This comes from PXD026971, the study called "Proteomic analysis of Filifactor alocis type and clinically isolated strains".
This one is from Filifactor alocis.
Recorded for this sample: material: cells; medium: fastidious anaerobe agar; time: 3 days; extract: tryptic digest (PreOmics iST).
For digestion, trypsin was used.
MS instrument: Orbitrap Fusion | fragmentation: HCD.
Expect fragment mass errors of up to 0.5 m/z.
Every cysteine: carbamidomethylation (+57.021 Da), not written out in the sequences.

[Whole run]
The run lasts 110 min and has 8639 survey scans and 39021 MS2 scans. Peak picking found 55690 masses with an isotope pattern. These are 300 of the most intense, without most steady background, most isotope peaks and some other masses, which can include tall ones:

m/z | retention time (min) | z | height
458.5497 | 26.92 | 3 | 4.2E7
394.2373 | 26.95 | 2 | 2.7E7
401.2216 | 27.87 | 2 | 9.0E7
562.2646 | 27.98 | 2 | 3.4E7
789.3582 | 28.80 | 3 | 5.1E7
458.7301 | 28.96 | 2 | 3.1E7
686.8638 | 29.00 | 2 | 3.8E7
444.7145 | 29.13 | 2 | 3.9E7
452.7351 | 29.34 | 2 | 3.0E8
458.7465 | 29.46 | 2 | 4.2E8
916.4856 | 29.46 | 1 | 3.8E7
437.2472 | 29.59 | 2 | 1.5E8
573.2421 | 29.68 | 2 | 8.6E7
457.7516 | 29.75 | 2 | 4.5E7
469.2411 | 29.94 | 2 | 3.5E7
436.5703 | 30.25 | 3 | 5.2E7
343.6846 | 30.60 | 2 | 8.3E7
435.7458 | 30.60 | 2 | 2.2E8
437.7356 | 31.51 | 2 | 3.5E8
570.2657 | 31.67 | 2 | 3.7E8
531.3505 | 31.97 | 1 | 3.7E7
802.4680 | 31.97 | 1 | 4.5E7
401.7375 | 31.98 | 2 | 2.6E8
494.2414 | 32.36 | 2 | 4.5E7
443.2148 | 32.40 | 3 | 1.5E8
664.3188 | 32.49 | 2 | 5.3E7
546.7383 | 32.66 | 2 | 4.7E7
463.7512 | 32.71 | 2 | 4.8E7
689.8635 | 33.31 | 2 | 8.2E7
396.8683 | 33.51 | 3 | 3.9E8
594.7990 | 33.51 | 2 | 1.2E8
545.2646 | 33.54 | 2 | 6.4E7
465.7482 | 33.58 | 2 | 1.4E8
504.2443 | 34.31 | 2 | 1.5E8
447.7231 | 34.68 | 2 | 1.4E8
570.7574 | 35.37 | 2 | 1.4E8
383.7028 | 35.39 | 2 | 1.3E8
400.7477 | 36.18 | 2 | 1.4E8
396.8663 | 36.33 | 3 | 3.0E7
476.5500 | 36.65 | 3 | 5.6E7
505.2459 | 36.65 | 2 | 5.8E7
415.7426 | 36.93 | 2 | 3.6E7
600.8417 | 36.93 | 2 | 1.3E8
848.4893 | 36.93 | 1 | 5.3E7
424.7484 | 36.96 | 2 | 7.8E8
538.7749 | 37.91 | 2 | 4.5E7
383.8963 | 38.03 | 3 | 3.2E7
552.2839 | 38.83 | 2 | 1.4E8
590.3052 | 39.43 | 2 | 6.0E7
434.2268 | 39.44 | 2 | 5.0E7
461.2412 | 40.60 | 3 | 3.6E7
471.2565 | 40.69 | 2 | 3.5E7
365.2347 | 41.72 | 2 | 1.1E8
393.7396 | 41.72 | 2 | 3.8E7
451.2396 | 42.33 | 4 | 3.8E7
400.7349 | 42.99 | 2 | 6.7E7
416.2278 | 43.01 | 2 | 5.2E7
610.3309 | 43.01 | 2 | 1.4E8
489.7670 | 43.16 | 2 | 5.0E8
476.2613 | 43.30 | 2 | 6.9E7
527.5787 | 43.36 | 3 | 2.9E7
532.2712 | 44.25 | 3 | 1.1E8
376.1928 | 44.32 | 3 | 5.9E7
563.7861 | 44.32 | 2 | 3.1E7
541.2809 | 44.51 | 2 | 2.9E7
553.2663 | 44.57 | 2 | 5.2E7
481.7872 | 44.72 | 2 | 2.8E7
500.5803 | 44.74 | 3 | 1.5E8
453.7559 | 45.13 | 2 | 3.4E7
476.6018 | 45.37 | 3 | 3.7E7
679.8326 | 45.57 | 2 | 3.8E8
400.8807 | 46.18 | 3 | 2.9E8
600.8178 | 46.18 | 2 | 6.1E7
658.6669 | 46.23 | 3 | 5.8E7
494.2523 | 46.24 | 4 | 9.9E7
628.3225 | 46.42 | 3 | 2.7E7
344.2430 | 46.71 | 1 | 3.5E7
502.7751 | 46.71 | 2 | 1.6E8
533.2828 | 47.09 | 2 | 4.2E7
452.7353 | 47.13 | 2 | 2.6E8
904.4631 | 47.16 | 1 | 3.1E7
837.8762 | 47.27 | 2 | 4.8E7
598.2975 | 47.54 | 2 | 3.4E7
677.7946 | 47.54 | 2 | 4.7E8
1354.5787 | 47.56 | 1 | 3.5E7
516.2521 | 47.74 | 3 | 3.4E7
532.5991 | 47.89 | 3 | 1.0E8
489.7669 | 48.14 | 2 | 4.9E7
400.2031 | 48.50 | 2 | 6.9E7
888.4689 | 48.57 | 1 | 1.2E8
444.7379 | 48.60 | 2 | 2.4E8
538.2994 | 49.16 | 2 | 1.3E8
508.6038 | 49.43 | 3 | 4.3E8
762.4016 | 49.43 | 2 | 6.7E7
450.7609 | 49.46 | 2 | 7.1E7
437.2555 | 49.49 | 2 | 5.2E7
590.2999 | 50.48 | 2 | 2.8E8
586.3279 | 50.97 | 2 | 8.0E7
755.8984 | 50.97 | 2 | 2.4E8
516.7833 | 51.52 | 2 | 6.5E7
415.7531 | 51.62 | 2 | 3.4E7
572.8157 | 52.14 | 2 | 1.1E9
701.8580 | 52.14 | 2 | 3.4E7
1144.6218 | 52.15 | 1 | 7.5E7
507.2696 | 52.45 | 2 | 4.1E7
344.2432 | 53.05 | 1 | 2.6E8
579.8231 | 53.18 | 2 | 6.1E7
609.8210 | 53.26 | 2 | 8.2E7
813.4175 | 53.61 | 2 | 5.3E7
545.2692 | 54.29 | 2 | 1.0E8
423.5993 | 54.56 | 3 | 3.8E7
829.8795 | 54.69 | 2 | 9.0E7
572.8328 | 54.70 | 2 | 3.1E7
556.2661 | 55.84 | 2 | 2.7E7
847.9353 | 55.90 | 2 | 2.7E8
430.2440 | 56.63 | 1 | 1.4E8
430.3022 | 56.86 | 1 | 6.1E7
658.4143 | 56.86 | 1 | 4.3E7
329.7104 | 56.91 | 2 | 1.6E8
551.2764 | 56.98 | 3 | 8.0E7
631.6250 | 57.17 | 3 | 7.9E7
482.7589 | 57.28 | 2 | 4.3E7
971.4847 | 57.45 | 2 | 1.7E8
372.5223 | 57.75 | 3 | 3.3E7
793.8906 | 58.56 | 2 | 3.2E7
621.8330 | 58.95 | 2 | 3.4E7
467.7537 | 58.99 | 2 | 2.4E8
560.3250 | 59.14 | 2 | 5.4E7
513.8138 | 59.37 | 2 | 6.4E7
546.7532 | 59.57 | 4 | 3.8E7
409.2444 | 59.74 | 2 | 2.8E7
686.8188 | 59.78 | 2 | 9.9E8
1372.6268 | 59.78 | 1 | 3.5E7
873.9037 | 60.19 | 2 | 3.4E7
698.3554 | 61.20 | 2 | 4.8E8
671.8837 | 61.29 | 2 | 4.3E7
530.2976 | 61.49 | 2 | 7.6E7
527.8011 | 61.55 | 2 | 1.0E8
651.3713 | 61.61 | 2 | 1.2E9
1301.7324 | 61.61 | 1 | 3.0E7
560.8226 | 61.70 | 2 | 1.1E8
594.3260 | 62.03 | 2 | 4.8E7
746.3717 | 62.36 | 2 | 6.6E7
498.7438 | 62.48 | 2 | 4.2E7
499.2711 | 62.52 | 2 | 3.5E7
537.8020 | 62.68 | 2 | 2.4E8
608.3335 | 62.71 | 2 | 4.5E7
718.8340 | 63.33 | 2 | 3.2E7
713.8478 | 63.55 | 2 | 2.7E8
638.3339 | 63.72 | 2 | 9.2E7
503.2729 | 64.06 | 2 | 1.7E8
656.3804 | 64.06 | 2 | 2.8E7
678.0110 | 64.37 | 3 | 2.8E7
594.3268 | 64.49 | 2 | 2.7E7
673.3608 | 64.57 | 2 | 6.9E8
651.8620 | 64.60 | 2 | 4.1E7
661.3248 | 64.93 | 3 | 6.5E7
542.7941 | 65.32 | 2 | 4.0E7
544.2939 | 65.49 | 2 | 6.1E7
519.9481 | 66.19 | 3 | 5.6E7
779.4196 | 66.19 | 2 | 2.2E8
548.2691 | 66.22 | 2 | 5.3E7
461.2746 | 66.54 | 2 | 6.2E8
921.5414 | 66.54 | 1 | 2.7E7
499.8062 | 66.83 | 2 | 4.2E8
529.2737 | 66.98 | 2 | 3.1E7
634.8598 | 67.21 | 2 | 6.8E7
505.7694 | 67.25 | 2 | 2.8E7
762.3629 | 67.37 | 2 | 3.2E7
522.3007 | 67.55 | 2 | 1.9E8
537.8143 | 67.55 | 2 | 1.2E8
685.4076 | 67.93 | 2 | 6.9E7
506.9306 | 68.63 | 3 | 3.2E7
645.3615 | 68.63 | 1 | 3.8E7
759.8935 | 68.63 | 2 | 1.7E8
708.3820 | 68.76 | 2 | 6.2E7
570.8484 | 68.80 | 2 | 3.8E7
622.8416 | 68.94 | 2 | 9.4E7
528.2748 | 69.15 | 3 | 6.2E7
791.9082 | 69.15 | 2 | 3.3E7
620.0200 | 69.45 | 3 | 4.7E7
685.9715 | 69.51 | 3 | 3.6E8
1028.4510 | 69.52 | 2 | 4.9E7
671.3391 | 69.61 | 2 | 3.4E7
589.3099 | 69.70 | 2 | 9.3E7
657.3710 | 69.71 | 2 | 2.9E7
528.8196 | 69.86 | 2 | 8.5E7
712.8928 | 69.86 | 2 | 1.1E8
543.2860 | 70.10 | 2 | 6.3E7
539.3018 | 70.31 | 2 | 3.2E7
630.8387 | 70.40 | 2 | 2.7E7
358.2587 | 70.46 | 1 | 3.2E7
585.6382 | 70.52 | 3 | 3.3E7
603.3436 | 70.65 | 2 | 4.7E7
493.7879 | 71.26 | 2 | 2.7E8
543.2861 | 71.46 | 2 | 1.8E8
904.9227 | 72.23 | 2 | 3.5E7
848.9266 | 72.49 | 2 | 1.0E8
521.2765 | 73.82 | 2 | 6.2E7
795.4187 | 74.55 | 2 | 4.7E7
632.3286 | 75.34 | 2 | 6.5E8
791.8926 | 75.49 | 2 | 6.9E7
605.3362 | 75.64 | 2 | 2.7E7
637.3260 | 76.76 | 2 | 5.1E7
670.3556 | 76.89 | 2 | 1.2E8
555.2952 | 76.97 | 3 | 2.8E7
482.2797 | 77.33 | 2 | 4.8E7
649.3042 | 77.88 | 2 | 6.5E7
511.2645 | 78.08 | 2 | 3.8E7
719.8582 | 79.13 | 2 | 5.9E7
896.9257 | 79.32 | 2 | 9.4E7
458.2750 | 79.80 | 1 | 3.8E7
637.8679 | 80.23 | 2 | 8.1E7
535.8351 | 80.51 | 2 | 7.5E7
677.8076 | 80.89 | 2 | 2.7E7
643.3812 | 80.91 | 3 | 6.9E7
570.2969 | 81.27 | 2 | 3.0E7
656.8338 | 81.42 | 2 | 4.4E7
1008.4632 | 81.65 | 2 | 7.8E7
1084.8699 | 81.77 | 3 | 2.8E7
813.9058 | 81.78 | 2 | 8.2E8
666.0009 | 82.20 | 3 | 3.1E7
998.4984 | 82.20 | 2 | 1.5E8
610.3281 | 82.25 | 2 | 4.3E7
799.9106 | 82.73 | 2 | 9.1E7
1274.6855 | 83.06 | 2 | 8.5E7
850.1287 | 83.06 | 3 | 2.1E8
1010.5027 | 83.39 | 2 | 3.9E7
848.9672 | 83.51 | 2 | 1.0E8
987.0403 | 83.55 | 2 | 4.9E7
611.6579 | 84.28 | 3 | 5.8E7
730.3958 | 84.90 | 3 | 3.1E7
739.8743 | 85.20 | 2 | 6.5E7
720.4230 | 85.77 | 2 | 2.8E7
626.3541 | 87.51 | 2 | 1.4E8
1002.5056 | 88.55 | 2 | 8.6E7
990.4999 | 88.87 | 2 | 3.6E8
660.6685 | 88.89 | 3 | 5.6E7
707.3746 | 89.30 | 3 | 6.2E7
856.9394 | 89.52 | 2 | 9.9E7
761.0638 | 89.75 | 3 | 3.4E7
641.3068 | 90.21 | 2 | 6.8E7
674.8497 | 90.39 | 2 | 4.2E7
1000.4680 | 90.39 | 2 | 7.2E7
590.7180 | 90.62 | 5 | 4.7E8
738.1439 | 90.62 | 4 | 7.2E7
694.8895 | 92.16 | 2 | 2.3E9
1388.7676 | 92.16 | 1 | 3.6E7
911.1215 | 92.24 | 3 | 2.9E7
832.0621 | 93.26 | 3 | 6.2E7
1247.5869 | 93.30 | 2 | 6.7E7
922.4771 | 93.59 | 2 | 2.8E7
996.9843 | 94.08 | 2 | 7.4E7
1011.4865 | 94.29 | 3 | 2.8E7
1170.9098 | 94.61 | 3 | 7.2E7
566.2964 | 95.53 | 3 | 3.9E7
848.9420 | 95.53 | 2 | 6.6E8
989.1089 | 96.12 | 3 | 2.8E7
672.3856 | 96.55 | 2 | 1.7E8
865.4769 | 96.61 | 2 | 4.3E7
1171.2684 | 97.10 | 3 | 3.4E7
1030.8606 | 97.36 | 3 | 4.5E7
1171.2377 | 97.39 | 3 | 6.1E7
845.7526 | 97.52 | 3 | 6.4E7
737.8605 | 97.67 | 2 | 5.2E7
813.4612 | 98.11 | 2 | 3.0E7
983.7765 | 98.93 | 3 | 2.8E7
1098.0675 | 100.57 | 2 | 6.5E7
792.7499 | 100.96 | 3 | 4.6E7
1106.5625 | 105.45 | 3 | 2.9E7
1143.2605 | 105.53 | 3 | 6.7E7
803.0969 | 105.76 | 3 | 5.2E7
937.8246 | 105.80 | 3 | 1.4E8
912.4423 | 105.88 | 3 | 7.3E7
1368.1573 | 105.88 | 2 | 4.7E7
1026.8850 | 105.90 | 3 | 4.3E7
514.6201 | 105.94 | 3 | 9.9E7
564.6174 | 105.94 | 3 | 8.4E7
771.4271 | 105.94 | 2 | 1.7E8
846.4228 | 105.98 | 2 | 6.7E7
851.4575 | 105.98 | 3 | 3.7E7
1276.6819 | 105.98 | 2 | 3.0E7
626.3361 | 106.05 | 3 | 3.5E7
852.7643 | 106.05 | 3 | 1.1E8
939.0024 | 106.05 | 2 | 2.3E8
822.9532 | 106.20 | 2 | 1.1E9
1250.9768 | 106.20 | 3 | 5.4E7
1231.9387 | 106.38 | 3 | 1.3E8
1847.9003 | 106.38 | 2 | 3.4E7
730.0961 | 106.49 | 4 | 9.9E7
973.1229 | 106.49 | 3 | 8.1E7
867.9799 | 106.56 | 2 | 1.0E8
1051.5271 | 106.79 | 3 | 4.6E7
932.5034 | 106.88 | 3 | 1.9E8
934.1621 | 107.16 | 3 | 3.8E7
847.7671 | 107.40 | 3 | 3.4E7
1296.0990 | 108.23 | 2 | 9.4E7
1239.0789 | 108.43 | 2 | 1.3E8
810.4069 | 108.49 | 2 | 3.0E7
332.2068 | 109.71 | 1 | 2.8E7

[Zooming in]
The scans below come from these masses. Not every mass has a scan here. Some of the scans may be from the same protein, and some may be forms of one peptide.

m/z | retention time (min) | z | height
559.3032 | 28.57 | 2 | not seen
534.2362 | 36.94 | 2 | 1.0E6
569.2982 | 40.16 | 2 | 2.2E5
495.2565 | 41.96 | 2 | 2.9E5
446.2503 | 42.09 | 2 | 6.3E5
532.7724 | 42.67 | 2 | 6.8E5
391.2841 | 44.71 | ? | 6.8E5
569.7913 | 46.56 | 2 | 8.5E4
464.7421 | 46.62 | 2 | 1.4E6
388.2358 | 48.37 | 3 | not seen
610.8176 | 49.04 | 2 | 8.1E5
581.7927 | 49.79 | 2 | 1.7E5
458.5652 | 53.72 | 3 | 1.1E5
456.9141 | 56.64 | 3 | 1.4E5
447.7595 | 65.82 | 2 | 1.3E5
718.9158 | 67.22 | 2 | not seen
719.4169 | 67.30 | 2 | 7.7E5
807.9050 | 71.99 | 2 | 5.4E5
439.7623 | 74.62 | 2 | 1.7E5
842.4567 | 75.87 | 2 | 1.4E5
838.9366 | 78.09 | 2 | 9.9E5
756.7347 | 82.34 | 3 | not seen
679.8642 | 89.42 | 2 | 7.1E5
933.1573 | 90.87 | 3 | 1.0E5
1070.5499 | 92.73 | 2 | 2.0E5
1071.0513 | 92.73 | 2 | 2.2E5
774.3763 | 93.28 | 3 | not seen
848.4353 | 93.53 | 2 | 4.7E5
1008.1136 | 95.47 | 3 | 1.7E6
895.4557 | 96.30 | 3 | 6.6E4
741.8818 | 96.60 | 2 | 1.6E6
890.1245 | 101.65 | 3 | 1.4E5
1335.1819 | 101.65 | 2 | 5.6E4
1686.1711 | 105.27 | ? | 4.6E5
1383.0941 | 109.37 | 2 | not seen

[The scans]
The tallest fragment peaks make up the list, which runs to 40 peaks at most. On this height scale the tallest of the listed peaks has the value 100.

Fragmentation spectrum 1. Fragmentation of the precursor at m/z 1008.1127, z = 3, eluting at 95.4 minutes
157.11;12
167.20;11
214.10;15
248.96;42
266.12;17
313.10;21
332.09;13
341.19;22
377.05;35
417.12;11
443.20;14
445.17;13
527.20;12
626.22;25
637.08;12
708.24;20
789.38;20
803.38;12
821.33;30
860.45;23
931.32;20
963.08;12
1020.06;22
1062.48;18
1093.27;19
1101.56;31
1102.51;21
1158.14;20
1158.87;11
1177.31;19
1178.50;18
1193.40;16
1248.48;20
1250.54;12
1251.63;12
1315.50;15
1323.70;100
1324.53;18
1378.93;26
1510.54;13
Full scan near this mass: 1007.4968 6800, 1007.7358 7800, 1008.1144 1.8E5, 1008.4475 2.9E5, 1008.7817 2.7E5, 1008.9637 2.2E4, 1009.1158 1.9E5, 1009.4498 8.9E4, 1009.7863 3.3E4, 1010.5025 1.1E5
Leading candidate: no confident match

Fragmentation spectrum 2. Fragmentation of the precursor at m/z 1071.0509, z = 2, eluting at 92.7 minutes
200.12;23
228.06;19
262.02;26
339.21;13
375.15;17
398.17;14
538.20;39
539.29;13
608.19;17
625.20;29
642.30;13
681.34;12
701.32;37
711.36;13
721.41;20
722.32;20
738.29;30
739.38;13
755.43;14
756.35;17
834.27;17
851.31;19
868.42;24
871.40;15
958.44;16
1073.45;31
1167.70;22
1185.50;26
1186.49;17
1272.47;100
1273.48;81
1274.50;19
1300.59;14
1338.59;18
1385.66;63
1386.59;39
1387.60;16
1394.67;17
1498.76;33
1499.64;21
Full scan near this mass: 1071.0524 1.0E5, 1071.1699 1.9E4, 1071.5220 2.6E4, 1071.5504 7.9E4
Leading candidate: NLGDNQLISLNSGIYYLDK as its M+1 isotope (confidence 0.95)
Identified fragments:
200.12,a2
228.06,b2
262.02,y2
375.15,y3
538.20,y4
539.29,y4 13C
625.20,b6-NH3
642.30,b6
701.32,y5
738.29,b7-NH3
739.38,b7-NH3 13C
755.43,b7
851.31,b8-NH3
868.42,b8
871.40,y7
958.44,y8
1185.50,y10
1186.49,y10 13C
1272.47,y11
1273.48,y11 13C
1385.66,y12
1386.59,y12 13C
1498.76,y13
1499.64,y13 13C

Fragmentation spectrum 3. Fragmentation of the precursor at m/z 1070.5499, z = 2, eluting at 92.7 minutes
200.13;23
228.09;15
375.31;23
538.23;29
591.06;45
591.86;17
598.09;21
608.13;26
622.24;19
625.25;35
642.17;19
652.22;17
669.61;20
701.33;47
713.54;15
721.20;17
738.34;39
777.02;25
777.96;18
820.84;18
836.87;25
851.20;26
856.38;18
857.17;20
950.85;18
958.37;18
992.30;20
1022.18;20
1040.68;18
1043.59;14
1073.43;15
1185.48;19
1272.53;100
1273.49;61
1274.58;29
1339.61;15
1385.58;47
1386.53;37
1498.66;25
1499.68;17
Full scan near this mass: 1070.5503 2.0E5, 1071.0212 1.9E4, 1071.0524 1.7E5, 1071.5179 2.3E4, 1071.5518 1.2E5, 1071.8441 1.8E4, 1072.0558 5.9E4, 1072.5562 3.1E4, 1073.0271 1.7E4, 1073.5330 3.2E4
Leading candidate: NLGDNQLISLNSGIYYLDK (confidence 0.99)
Identified fragments:
200.13,a2
228.09,b2
375.31,y3
538.23,y4
625.25,b6-NH3
642.17,b6
701.33,y5
738.34,b7-NH3
851.20,b8-NH3
958.37,y8
1185.48,y10
1272.53,y11
1273.49,y11 13C
1385.58,y12
1386.53,y12 13C
1498.66,y13
1499.68,y13 13C

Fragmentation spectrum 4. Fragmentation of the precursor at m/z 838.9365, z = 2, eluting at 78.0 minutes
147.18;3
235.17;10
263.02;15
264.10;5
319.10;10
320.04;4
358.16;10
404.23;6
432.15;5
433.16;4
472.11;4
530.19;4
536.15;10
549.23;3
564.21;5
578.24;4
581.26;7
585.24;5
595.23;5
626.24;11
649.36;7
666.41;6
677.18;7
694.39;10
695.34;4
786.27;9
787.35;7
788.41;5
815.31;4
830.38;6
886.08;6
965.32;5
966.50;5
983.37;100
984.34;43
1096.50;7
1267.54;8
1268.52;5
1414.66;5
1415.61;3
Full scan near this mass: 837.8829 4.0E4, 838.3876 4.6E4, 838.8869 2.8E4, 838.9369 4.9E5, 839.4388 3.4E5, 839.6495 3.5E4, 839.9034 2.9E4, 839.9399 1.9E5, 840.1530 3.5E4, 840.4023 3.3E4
Leading candidate: VYFGNIPVSDLNPNK (confidence 0.99)
Identified fragments:
147.18,y1
235.17,a2
263.02,b2
358.16,y3
472.11,y4
564.21,b5-NH3
581.26,b5
585.24,y5
666.41,a6
677.18,b6-NH3
694.39,b6
695.34,b6 13C
983.37,y9
984.34,y9 13C
1096.50,y10
1267.54,y12
1268.52,y12 13C
1414.66,y13
1415.61,y13 13C

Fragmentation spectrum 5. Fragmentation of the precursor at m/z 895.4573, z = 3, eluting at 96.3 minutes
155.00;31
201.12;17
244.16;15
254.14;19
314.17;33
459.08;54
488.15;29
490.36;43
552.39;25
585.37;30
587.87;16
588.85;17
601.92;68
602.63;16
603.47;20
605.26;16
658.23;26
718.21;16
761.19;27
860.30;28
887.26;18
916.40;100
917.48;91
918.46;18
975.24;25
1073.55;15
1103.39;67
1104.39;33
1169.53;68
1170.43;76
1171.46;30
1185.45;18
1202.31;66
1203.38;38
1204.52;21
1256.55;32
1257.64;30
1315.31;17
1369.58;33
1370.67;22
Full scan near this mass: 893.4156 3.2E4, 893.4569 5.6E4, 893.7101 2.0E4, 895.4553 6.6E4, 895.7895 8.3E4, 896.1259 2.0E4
Leading candidate: NPSGEEM[Oxidation]VDQVIISPGVPTDLPFVK (confidence 0.98)
Identified fragments:
488.15,b9(2+)
490.36,y4
552.39,b10(2+)
585.37,y11(2+) or y5-H2O
603.47,y5
658.23,b12(2+)
718.21,y6
761.19,b7
860.30,b8
916.40,y8
975.24,b9
1103.39,b10
1104.39,b10 13C
1169.53,y11
1185.45,b11-NH3 or y22-NH3(2+)
1202.31,b11
1203.38,b11 13C
1256.55,y12
1257.64,y12 13C
1369.58,y13
1370.67,y13 13C

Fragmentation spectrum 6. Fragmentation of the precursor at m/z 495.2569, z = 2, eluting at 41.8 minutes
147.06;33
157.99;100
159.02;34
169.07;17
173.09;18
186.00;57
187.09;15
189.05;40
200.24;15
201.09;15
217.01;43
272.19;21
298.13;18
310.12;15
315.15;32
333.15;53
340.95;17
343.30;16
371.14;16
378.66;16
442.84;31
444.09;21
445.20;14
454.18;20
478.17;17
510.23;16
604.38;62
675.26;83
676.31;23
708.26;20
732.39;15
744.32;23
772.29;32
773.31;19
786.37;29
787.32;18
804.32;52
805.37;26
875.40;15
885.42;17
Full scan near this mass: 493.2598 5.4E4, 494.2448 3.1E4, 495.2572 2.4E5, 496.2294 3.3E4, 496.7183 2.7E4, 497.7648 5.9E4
Leading candidate: NAEAGTIWK (confidence 0.99)
Identified fragments:
147.06,y1
157.99,a2
159.02,W immonium
169.07,b2-NH3
186.00,b2
298.13,b3-NH3
315.15,b3 or y2-H2O
333.15,y2
604.38,y5
675.26,y6
676.31,y6 13C
786.37,y7-H2O
804.32,y7
805.37,y7 13C
875.40,y8

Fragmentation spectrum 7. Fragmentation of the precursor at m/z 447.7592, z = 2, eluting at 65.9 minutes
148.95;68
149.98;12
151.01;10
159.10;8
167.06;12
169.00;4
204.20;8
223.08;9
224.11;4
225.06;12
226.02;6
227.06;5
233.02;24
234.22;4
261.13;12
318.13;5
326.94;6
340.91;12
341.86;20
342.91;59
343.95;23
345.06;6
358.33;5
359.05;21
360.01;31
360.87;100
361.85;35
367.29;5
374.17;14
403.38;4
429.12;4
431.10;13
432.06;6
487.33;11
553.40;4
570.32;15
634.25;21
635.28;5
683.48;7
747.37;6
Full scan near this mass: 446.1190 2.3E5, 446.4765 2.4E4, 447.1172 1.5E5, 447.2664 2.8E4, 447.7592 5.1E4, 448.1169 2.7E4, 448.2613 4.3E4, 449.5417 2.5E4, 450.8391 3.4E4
Leading candidate: FLM[Oxidation]IGLGK (confidence 0.90)
Identified fragments:
204.20,y2
233.02,a2
261.13,b2
374.17,y4
487.33,y5
634.25,y6
635.28,y6 13C
747.37,y7

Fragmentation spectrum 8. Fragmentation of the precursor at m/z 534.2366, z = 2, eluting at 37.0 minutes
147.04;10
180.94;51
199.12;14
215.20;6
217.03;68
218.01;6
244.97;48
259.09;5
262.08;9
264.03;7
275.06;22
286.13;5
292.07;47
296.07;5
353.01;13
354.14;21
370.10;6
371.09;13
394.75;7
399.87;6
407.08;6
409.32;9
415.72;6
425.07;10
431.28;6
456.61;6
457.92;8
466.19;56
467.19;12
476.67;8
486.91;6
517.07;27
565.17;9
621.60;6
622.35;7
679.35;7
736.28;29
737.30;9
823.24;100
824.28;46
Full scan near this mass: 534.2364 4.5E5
Leading candidate: DESGNVGFDK (confidence 0.99)
Identified fragments:
147.04,y1
217.03,a2
244.97,b2
262.08,y2
371.09,b4-H2O
409.32,y3
466.19,y4
467.19,y4 13C
476.67,y9(2+)
565.17,y5
679.35,y6
736.28,y7
737.30,y7 13C
823.24,y8
824.28,y8 13C

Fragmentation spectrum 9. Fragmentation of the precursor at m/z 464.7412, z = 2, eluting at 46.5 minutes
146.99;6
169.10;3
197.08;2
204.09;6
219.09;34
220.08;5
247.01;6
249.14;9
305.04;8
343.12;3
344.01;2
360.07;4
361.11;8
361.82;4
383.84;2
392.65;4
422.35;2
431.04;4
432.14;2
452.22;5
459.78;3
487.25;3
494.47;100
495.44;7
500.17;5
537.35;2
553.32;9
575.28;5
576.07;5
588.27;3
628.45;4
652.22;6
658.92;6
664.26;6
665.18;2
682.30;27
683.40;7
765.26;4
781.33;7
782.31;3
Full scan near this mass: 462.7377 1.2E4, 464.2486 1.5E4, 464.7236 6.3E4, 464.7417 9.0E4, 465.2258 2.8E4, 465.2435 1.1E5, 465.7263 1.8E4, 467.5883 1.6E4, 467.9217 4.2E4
Leading candidate: FVETFTGK (confidence 0.99)
Identified fragments:
146.99,y1
204.09,y2
219.09,a2
247.01,b2
305.04,y3
452.22,y4
553.32,y5
664.26,y6-H2O
682.30,y6
683.40,y6 13C
781.33,y7
782.31,b7

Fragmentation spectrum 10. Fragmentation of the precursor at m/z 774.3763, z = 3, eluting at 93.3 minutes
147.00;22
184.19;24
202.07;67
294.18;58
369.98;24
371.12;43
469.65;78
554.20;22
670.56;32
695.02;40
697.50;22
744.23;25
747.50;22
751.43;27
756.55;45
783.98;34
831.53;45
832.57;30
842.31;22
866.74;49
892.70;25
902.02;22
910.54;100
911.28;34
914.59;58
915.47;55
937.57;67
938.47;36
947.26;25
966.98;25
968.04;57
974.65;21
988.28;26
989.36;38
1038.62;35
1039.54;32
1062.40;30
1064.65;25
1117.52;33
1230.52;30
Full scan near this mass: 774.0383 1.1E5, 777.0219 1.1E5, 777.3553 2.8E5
Leading candidate: SNGELSAGNEMIQNMSHLIFK as its M+1 isotope (confidence 0.99)
Identified fragments:
147.00,y1
184.19,b2-H2O
202.07,b2
294.18,y2
369.98,b4-H2O
371.12,b4-NH3
744.23,y6
831.53,y14(2+)
866.74,y15(2+)
910.54,y16(2+)
966.98,y17(2+)
989.36,y8
1117.52,y9
1230.52,y10

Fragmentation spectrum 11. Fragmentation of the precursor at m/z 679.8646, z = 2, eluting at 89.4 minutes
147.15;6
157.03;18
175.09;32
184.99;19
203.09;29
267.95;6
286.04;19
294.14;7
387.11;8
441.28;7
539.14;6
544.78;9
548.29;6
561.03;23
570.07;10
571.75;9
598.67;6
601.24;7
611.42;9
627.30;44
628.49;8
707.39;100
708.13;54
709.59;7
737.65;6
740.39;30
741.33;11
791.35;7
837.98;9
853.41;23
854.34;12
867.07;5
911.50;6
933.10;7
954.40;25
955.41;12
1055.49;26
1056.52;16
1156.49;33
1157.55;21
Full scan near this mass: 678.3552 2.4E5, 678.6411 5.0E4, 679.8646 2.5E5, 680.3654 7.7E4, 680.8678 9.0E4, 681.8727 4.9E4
Leading candidate: TTTTTLLGEFFK (confidence 0.99)
Identified fragments:
147.15,y1
175.09,a2
184.99,b2-H2O
203.09,b2
286.04,b3-H2O
294.14,y2
387.11,b4-H2O
441.28,y3
570.07,y4
601.24,b6-H2O
627.30,y5
628.49,y5 13C
740.39,y6
741.33,y6 13C
853.41,y7
854.34,y7 13C
954.40,y8
955.41,y8 13C
1055.49,y9
1056.52,y9 13C
1156.49,y10
1157.55,y10 13C

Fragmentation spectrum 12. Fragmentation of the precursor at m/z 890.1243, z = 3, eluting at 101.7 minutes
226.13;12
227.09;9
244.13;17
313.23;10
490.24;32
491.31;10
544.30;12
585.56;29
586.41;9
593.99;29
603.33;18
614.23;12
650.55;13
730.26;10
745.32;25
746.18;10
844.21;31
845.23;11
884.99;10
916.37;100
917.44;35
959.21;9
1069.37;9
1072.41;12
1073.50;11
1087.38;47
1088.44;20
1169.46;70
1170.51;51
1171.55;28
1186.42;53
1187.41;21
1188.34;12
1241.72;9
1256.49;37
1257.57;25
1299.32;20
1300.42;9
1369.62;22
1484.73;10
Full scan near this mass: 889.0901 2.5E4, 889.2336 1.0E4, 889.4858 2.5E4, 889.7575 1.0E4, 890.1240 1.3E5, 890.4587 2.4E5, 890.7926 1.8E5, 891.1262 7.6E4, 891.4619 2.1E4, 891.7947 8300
Compared with scan 5, the neutral mass is about 16.00 Da lighter. Recurring here: that scan's y4, y5, y8, y11, y12 and y13. Moved by the same mass, divided by the ion's charge: scan 5's b7 to 745.32, b8 to 844.21, b9 to 959.21, b10 to 1087.38, b10(2+) to 544.30.
Leading candidate: NPSGEEMVDQVIISPGVPTDLPFVK (confidence 0.98)
Identified fragments:
490.24,y4
491.31,y4 13C
544.30,b10(2+)
603.33,y5
614.23,b6
650.55,b12(2+)
745.32,b7
746.18,b7 13C
844.21,b8
845.23,b8 13C
916.37,y8
917.44,y8 13C
959.21,b9
1069.37,b10-H2O
1072.41,y10
1087.38,b10
1088.44,b10 13C
1169.46,y11
1170.51,y11 13C
1186.42,b11
1187.41,b11 13C
1256.49,y12
1257.57,y12 13C
1299.32,b12
1300.42,b12 13C
1369.62,y13

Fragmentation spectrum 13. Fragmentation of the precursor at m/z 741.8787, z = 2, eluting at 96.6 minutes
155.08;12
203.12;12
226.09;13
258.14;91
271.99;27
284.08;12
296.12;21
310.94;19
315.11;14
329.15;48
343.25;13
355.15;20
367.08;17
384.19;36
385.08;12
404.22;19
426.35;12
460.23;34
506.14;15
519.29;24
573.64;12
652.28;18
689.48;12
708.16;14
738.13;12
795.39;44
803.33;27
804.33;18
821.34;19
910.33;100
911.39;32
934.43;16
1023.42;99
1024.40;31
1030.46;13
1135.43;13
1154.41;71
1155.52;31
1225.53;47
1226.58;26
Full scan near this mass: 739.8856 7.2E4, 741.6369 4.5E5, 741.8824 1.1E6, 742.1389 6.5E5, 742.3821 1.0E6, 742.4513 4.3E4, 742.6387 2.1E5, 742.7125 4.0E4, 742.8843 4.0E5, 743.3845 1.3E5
Leading candidate: SGLAMIDYLDSLGK (confidence 0.99)
Identified fragments:
258.14,b3
329.15,b4
404.22,y4
460.23,b5
519.29,y5
689.48,y13-H2O(2+)
795.39,y7
910.33,y8
911.39,y8 13C
1023.42,y9
1024.40,y9 13C
1154.41,y10
1155.52,y10 13C
1225.53,y11
1226.58,y11 13C

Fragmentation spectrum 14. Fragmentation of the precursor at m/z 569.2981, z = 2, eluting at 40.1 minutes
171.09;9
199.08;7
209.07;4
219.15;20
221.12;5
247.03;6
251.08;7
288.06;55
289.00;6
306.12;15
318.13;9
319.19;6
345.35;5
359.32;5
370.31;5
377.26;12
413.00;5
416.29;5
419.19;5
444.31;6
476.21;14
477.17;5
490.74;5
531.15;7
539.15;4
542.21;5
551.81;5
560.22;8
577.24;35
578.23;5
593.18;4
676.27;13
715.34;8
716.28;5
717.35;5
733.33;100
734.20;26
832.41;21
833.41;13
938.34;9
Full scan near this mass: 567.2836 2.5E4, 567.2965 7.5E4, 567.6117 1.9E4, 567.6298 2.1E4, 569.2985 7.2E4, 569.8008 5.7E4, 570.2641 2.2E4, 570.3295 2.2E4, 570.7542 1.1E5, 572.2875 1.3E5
Leading candidate: GTFVGVTGTNGK (confidence 0.99)
Identified fragments:
288.06,b3-H2O
306.12,b3
318.13,y3
377.26,a4
419.19,y4
444.31,b5-H2O
476.21,y5
477.17,y5 13C
577.24,y6
578.23,y6 13C
676.27,y7
715.34,y8-H2O
733.33,y8
734.20,y8 13C
832.41,y9
833.41,y9 13C

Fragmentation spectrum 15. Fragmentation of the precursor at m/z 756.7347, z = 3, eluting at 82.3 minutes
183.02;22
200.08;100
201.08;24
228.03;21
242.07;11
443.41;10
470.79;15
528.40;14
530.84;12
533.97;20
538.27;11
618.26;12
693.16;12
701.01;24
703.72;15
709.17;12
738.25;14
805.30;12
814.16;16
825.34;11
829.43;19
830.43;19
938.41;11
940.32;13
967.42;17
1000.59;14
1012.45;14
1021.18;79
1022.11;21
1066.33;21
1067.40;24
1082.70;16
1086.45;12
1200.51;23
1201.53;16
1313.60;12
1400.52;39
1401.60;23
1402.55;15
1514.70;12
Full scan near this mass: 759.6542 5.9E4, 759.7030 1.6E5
Relative to scan 3, the neutral mass is about 128.10 Da heavier. The peaks in common include that scan's b2. Shifted by that mass: scan 3's y5 to 829.43 (y6 here), y8 to 1086.45 (y9 here), y10 to 1313.60 (y11 here), y11 to 1400.52 (y12 here).
Leading candidate: NLGDNQLISLNSGIYYLDKK (confidence 0.90)
Identified fragments:
200.08,a2
228.03,b2
701.01,y12(2+)
738.25,b7-NH3
814.16,y14(2+)
829.43,y6
938.41,b9-NH3
940.32,b17(2+)
1021.18,y18(2+)
1086.45,y9
1200.51,y10
1201.53,y10 13C
1313.60,y11
1400.52,y12
1401.60,y12 13C

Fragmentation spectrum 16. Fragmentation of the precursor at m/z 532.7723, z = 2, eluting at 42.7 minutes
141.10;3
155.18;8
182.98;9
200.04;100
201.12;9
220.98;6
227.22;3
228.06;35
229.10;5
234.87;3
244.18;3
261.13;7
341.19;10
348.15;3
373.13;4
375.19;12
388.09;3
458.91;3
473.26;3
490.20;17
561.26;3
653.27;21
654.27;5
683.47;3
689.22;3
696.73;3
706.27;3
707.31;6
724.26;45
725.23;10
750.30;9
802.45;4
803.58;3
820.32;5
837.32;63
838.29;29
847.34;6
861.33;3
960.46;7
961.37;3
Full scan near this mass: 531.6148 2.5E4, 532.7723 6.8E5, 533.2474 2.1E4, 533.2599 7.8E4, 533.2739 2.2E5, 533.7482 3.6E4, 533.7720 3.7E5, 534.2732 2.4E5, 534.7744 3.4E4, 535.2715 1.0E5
Leading candidate: NILAYDNNK (confidence 0.99)
Identified fragments:
200.04,a2
228.06,b2
244.18,y2-NH3
261.13,y2
341.19,b3
375.19,y3
473.26,y4-NH3
490.20,y4
653.27,y5
654.27,y5 13C
706.27,y6-H2O
707.31,y6-NH3
724.26,y6
725.23,y6 13C
820.32,y7-NH3
837.32,y7
838.29,y7 13C

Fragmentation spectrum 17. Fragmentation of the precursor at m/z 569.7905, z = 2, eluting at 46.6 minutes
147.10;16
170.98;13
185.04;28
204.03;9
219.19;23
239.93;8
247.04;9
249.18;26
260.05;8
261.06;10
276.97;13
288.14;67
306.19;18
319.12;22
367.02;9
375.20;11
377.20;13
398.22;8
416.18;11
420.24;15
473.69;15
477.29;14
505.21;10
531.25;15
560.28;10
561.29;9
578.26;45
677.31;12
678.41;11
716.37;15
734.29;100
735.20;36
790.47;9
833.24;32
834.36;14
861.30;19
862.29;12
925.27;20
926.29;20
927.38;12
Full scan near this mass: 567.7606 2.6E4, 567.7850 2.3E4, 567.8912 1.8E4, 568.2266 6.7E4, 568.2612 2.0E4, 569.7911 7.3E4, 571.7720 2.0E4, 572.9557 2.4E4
Leading candidate: GTFVGVTGTN[Deamidated]GK (confidence 0.98)
Identified fragments:
147.10,y1
204.03,y2
288.14,b3-H2O
306.19,b3
319.12,y3
377.20,a4
420.24,y4
477.29,y5
578.26,y6
677.31,y7
716.37,y8-H2O
734.29,y8
735.20,y8 13C
833.24,y9
834.36,y9 13C

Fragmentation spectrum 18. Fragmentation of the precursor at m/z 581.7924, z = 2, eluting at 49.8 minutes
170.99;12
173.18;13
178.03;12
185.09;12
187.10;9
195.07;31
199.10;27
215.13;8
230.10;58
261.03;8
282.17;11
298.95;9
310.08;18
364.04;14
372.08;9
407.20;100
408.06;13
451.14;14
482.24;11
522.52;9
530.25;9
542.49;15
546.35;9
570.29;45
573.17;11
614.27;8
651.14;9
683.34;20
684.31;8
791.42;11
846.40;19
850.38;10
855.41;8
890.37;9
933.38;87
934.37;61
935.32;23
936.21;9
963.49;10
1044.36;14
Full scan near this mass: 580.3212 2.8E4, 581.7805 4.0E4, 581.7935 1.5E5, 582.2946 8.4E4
Leading candidate: TQSYIYPYK (confidence 0.99)
Identified fragments:
230.10,b2
310.08,y2
407.20,y3
408.06,y3 13C
570.29,y4
683.34,y5
684.31,y5 13C
846.40,y6
933.38,y7
934.37,y7 13C

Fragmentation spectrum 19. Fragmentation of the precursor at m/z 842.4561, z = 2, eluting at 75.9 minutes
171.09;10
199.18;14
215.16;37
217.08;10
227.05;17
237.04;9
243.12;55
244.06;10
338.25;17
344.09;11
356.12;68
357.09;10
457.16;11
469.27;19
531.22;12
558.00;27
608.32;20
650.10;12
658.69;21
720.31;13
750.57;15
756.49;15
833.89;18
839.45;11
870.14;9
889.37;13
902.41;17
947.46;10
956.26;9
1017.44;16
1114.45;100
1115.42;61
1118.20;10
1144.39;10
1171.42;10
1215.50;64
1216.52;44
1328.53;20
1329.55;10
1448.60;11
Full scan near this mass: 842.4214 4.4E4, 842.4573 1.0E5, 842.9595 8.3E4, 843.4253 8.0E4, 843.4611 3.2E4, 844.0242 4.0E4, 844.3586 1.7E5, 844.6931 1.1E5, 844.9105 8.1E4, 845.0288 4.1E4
Leading candidate: EILITPDSPTEEIVK (confidence 0.90)
Identified fragments:
215.16,a2
243.12,b2
338.25,b3-H2O
356.12,b3
357.09,b3 13C
469.27,b4
558.00,y10(2+)
608.32,y11(2+)
902.41,y8
1017.44,y9
1114.45,y10
1115.42,y10 13C
1215.50,y11
1216.52,y11 13C
1328.53,y12
1329.55,y12 13C

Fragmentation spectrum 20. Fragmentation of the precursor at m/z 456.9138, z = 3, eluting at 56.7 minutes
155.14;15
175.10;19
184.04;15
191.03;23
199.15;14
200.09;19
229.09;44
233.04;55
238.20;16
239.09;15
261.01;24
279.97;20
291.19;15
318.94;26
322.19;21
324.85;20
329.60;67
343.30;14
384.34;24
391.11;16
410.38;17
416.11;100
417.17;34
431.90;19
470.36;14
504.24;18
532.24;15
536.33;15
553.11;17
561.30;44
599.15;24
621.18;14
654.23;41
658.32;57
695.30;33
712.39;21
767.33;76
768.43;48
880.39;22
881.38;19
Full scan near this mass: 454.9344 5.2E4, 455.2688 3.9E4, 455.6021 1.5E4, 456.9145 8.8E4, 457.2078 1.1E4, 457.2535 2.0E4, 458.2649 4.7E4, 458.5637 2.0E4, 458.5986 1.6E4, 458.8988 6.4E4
Leading candidate: NNLFILTHPGDK (confidence 0.99)
Identified fragments:
229.09,b2
343.30,y9(3+)
384.34,y7(2+)
416.11,y4
417.17,y4 13C
553.11,y5
654.23,y6
767.33,y7
768.43,y7 13C
880.39,y8

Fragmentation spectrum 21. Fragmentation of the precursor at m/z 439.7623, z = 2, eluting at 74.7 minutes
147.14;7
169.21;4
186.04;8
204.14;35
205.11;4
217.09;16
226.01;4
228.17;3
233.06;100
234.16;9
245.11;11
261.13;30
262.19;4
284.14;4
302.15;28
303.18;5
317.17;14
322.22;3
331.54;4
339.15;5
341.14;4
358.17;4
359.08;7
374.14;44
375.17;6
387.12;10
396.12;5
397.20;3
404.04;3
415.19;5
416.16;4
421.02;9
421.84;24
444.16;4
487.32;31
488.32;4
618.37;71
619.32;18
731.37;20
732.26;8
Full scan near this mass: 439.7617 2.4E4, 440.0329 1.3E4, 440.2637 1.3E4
Against scan 7, the neutral mass is about 15.99 Da lighter. Shared peaks include that scan's b2, y2, y4 and y5. Shifted by that mass: that scan's y6 to 618.37, y7 to 731.37.
Leading candidate: FLMIGLGK (confidence 0.99)
Identified fragments:
147.14,y1
186.04,y2-H2O
204.14,y2
233.06,a2
261.13,b2
317.17,y3
374.14,y4
487.32,y5
488.32,y5 13C
618.37,y6
619.32,y6 13C
731.37,y7

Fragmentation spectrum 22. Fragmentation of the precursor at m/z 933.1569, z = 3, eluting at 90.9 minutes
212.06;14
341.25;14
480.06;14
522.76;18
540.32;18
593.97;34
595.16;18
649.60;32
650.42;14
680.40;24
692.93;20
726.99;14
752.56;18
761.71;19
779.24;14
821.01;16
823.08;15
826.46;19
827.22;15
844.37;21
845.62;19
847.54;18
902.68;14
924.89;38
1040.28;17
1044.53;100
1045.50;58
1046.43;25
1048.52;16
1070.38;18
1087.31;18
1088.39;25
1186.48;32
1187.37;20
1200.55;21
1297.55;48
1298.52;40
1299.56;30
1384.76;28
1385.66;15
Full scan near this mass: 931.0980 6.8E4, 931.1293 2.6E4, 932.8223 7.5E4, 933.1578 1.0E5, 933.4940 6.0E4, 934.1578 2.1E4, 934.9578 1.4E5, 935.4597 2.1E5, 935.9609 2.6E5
Leading candidate: NPSGEEMVDQVIISPGVPTDLPFVKK as its M+1 isotope (confidence 0.90)
Identified fragments:
212.06,b2
522.76,y9(2+)
593.97,b11(2+)
649.60,y12(2+)
692.93,y13(2+)
844.37,b8
1044.53,y9
1045.50,y9 13C
1070.38,b10-NH3
1087.31,b10
1186.48,b11
1187.37,b11 13C
1200.55,y11
1297.55,y12
1298.52,y12 13C
1384.76,y13
1385.66,y13 13C

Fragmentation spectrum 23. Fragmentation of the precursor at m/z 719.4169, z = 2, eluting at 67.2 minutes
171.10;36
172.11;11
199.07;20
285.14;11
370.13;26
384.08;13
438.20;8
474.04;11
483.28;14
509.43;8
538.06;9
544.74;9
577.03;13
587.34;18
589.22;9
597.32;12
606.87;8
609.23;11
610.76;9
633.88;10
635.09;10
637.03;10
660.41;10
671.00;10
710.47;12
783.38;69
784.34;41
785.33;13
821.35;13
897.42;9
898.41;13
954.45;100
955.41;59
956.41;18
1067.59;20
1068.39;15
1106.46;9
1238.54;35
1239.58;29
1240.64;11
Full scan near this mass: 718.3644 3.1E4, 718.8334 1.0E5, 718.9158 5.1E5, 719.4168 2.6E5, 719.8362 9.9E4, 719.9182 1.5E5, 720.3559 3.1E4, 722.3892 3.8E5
Leading candidate: VVGNIGNPVIEAVR as its M+1 isotope (confidence 0.99)
Identified fragments:
171.10,a2
199.07,b2
370.13,b4
483.28,b5
587.34,y5
610.76,y12-H2O(2+)
660.41,y13-H2O(2+)
783.38,y7
784.34,y7 13C
897.42,y8
954.45,y9
955.41,y9 13C
1067.59,y10
1068.39,y10 13C
1238.54,y12
1239.58,y12 13C

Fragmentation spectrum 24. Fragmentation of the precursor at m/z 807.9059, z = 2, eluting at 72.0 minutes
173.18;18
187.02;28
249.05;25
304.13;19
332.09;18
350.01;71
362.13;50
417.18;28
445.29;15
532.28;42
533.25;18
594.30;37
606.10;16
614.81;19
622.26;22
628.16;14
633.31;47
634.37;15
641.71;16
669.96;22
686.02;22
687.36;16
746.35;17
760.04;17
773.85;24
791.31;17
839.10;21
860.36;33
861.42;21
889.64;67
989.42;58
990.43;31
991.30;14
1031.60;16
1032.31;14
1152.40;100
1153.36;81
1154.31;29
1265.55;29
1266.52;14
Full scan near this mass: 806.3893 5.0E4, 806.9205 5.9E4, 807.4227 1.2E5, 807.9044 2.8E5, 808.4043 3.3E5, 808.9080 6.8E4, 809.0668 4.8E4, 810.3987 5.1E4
Leading candidate: EGYIYENITGITNK (confidence 0.99)
Identified fragments:
187.02,b2
332.09,b3-H2O
350.01,b3
362.13,y3
532.28,y5
533.25,y5 13C
633.31,y6
634.37,y6 13C
746.35,y7
860.36,y8
861.42,y8 13C
989.42,y9
990.43,y9 13C
1152.40,y10
1153.36,y10 13C
1265.55,y11
1266.52,y11 13C

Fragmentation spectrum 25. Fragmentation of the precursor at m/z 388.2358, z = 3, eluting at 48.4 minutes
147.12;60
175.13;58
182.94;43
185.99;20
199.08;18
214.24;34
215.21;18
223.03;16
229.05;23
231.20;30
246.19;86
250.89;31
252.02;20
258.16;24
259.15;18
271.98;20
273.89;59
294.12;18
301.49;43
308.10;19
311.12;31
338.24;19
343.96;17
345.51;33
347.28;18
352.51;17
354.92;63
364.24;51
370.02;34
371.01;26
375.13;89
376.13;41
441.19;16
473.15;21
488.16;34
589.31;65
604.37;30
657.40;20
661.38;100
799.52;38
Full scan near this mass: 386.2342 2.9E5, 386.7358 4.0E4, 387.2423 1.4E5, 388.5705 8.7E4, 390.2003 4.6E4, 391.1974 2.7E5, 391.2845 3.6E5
Leading candidate: LIHPLTIEAR (confidence 0.99)
Identified fragments:
175.13,y1
229.05,y2-NH3
231.20,b4(2+)
246.19,y2
338.24,b6(2+)
364.24,b3
375.13,y3
488.16,y4
589.31,y5
657.40,b6-H2O
799.52,y7

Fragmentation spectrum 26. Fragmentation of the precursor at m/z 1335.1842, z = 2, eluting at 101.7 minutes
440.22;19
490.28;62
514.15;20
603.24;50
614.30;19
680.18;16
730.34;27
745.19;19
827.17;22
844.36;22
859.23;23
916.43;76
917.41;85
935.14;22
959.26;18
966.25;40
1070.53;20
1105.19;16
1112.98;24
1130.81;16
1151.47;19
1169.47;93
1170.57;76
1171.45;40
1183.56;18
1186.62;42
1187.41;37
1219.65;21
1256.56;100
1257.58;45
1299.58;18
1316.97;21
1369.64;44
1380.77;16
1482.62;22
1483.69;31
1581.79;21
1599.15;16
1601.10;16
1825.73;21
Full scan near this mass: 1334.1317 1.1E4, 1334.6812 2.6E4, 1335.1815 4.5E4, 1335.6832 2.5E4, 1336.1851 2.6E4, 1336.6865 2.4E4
Leading candidate: NPSGEEMVDQVIISPGVPTDLPFVK as its M+1 isotope (confidence 0.98)
Identified fragments:
490.28,y4
603.24,y5
614.30,b6
745.19,b7
827.17,b8-NH3
844.36,b8
916.43,y8
959.26,b9
1151.47,y11-H2O
1169.47,y11
1170.57,y11 13C
1256.56,y12
1257.58,y12 13C
1299.58,b12
1369.64,y13
1482.62,y14 or b14-NH3
1581.79,y15

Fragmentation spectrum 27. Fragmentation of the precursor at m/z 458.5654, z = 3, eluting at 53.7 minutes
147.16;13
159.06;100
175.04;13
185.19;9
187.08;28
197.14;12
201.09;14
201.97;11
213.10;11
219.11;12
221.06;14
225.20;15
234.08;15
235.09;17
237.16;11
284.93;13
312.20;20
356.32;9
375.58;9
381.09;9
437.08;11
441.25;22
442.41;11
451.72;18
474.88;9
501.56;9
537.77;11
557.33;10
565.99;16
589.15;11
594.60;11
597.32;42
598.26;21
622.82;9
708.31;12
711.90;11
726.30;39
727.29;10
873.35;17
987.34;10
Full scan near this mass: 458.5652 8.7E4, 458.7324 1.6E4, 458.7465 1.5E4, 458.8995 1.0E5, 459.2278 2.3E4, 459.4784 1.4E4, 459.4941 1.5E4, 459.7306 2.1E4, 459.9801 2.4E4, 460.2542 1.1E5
Leading candidate: SVLSNFEGVEHR (confidence 0.99)
Identified fragments:
159.06,a2
175.04,y1
187.08,b2
221.06,y3(2+)
312.20,y2
437.08,y7(2+)
441.25,y3
537.77,y9(2+)
594.60,y10(2+)
597.32,y5
598.26,y5 13C
708.31,y6-H2O
726.30,y6
727.29,y6 13C
873.35,y7
987.34,y8

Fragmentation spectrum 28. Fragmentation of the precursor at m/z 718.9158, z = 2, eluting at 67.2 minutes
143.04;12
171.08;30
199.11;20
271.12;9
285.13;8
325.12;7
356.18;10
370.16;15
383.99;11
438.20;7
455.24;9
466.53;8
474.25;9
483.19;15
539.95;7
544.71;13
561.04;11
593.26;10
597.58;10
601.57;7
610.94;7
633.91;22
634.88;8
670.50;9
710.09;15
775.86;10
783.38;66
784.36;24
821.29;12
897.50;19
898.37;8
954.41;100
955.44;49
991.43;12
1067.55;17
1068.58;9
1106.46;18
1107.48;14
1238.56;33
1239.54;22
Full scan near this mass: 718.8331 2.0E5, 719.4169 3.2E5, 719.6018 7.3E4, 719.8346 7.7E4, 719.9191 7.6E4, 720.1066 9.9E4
Leading candidate: VVGNIGNPVIEAVR (confidence 0.90)
Identified fragments:
171.08,a2
199.11,b2
370.16,b4
455.24,a5
474.25,y4
483.19,b5
610.94,y12-H2O(2+)
710.09,precursor-H2O(2+)
783.38,y7
784.36,y7 13C
897.50,y8
898.37,y8 13C
954.41,y9
955.44,y9 13C
1067.55,y10
1068.58,y10 13C
1238.56,y12
1239.54,y12 13C

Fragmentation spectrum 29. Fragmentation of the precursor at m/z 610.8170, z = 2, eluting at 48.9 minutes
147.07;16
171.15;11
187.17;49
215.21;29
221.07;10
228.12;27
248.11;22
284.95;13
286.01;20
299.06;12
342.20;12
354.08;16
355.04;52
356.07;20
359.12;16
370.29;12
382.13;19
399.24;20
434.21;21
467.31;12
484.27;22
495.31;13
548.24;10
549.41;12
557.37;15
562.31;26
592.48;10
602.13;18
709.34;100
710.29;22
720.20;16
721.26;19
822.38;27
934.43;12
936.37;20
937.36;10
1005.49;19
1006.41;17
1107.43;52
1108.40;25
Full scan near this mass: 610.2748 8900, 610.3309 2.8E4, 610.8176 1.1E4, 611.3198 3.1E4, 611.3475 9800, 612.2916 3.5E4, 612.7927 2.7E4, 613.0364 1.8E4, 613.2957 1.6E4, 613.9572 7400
Leading candidate: IGNNIFQGETK (confidence 0.99)
Identified fragments:
147.07,y1
171.15,b2
248.11,y2
355.04,y6(2+)
359.12,y3-H2O
382.13,b4-NH3
399.24,b4
434.21,y4
484.27,a5
495.31,b5-NH3
562.31,y5
709.34,y6
710.29,y6 13C
822.38,y7
936.37,y8
937.36,y8 13C
1107.43,y10
1108.40,y10 13C

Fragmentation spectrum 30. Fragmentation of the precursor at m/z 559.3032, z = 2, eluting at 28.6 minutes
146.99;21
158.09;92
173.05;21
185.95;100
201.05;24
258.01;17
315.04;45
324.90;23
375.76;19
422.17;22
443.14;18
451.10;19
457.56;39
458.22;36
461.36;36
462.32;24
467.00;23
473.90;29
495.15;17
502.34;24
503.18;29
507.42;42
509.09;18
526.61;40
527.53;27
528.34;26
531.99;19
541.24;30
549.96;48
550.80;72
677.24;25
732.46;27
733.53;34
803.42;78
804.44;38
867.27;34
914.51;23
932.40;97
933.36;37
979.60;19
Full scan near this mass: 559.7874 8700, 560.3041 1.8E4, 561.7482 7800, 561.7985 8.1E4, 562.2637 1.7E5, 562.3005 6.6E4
Relative to scan 6, the neutral mass is about 128.09 Da heavier. The peaks in common include that scan's b2 and y1. Moved by the same mass: that scan's y2 to 461.36 (y3 here), y5 to 732.46 (y6 here), y6 to 803.42 (y7 here), y7 to 932.40 (y8 here).
Leading candidate: NAEAGTIWKK (confidence 0.99)
Identified fragments:
146.99,y1
158.09,a2
185.95,b2
258.01,y2-NH3
315.04,b3
443.14,b5
461.36,y3
467.00,y8(2+)
502.34,y9(2+)
549.96,precursor-H2O(2+)
732.46,y6
803.42,y7
804.44,y7 13C
914.51,y8-H2O
932.40,y8
933.36,y8 13C

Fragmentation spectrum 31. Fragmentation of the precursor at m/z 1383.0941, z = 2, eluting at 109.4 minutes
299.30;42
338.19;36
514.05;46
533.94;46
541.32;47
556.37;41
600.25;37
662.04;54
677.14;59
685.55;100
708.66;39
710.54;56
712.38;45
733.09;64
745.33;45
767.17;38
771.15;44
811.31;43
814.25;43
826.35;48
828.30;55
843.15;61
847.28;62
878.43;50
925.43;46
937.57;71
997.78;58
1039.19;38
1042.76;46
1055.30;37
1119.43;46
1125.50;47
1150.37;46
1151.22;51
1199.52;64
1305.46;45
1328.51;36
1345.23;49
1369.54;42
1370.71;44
Leading candidate: none found

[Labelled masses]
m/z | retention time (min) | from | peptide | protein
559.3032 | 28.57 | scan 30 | NAEAGTIWKK | Fusobacterium membrane protein (D6GTE4)
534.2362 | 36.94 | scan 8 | DESGNVGFDK | Fusobacterium membrane protein (D6GTE4)
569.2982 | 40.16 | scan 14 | GTFVGVTGTNGK | murD
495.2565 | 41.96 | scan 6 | NAEAGTIWK | Fusobacterium membrane protein (D6GTE4)
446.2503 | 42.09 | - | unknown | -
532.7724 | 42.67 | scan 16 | NILAYDNNK | murD
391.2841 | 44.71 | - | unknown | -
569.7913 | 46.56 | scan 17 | GTFVGVTGTN[Deamidated]GK | murD
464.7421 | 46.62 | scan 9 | FVETFTGK | murD
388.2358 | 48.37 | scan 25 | LIHPLTIEAR | bis(5'-nucleosyl)-tetraphosphatase (symmetrical) (D6GRY5)
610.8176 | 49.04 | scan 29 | IGNNIFQGETK | Fusobacterium membrane protein (D6GTE4)
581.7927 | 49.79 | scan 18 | TQSYIYPYK | Fusobacterium membrane protein (D6GTE4)
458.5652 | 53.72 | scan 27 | SVLSNFEGVEHR | murD
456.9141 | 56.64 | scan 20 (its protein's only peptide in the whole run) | NNLFILTHPGDK | Uncharacterized protein (D6GT22) (rests on one peptide)
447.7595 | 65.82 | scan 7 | FLM[Oxidation]IGLGK | murD
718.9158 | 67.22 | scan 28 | VVGNIGNPVIEAVR | murD
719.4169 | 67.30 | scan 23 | VVGNIGNPVIEAVR as its M+1 isotope | murD
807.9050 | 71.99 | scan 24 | EGYIYENITGITNK | murD
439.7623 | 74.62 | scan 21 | FLMIGLGK | murD
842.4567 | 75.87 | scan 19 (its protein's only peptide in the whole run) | EILITPDSPTEEIVK | Uncharacterized protein (D6GSI7) (rests on one peptide)
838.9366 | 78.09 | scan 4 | VYFGNIPVSDLNPNK | Fusobacterium membrane protein (D6GTE4)
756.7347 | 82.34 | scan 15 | NLGDNQLISLNSGIYYLDKK | Fusobacterium membrane protein (D6GTE4)
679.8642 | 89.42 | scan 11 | TTTTTLLGEFFK | murD
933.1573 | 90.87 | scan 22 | NPSGEEMVDQVIISPGVPTDLPFVKK as its M+1 isotope | murD
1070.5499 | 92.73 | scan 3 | NLGDNQLISLNSGIYYLDK | Fusobacterium membrane protein (D6GTE4)
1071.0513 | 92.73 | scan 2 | NLGDNQLISLNSGIYYLDK as its M+1 isotope | Fusobacterium membrane protein (D6GTE4)
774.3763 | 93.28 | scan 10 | SNGELSAGNEMIQNMSHLIFK as its M+1 isotope | Fusobacterium membrane protein (D6GTE4)
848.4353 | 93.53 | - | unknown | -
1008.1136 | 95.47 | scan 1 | unknown | -
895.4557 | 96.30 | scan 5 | NPSGEEM[Oxidation]VDQVIISPGVPTDLPFVK | murD
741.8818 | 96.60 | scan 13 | SGLAMIDYLDSLGK | murD
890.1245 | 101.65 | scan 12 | NPSGEEMVDQVIISPGVPTDLPFVK | murD
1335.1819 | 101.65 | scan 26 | NPSGEEMVDQVIISPGVPTDLPFVK as its M+1 isotope | murD
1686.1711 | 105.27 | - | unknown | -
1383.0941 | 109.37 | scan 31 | unknown | -

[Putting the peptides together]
- Scans 2, 3, 4, 6, 8, 10, 15, 18, 29 and 30: 9 peptides of Fusobacterium membrane protein (HMPREF0389_01382, D6GTE4). These scans cover residues 86-95, 98-112, 136-156, 160-168, 309-319, 356-375 and 386-395 of its 507 residues.
- Scans 5, 7, 9, 11, 12, 13, 14, 16, 17, 21, 22, 23, 24, 26, 27 and 28: 11 peptides of UDP-N-acetylmuramoylalanine--D-glutamate ligase (murD, D6GRV0). These scans cover residues 7-37, 56-81, 102-125, 133-146, 247-260, 297-308 and 359-366 of its 449 residues.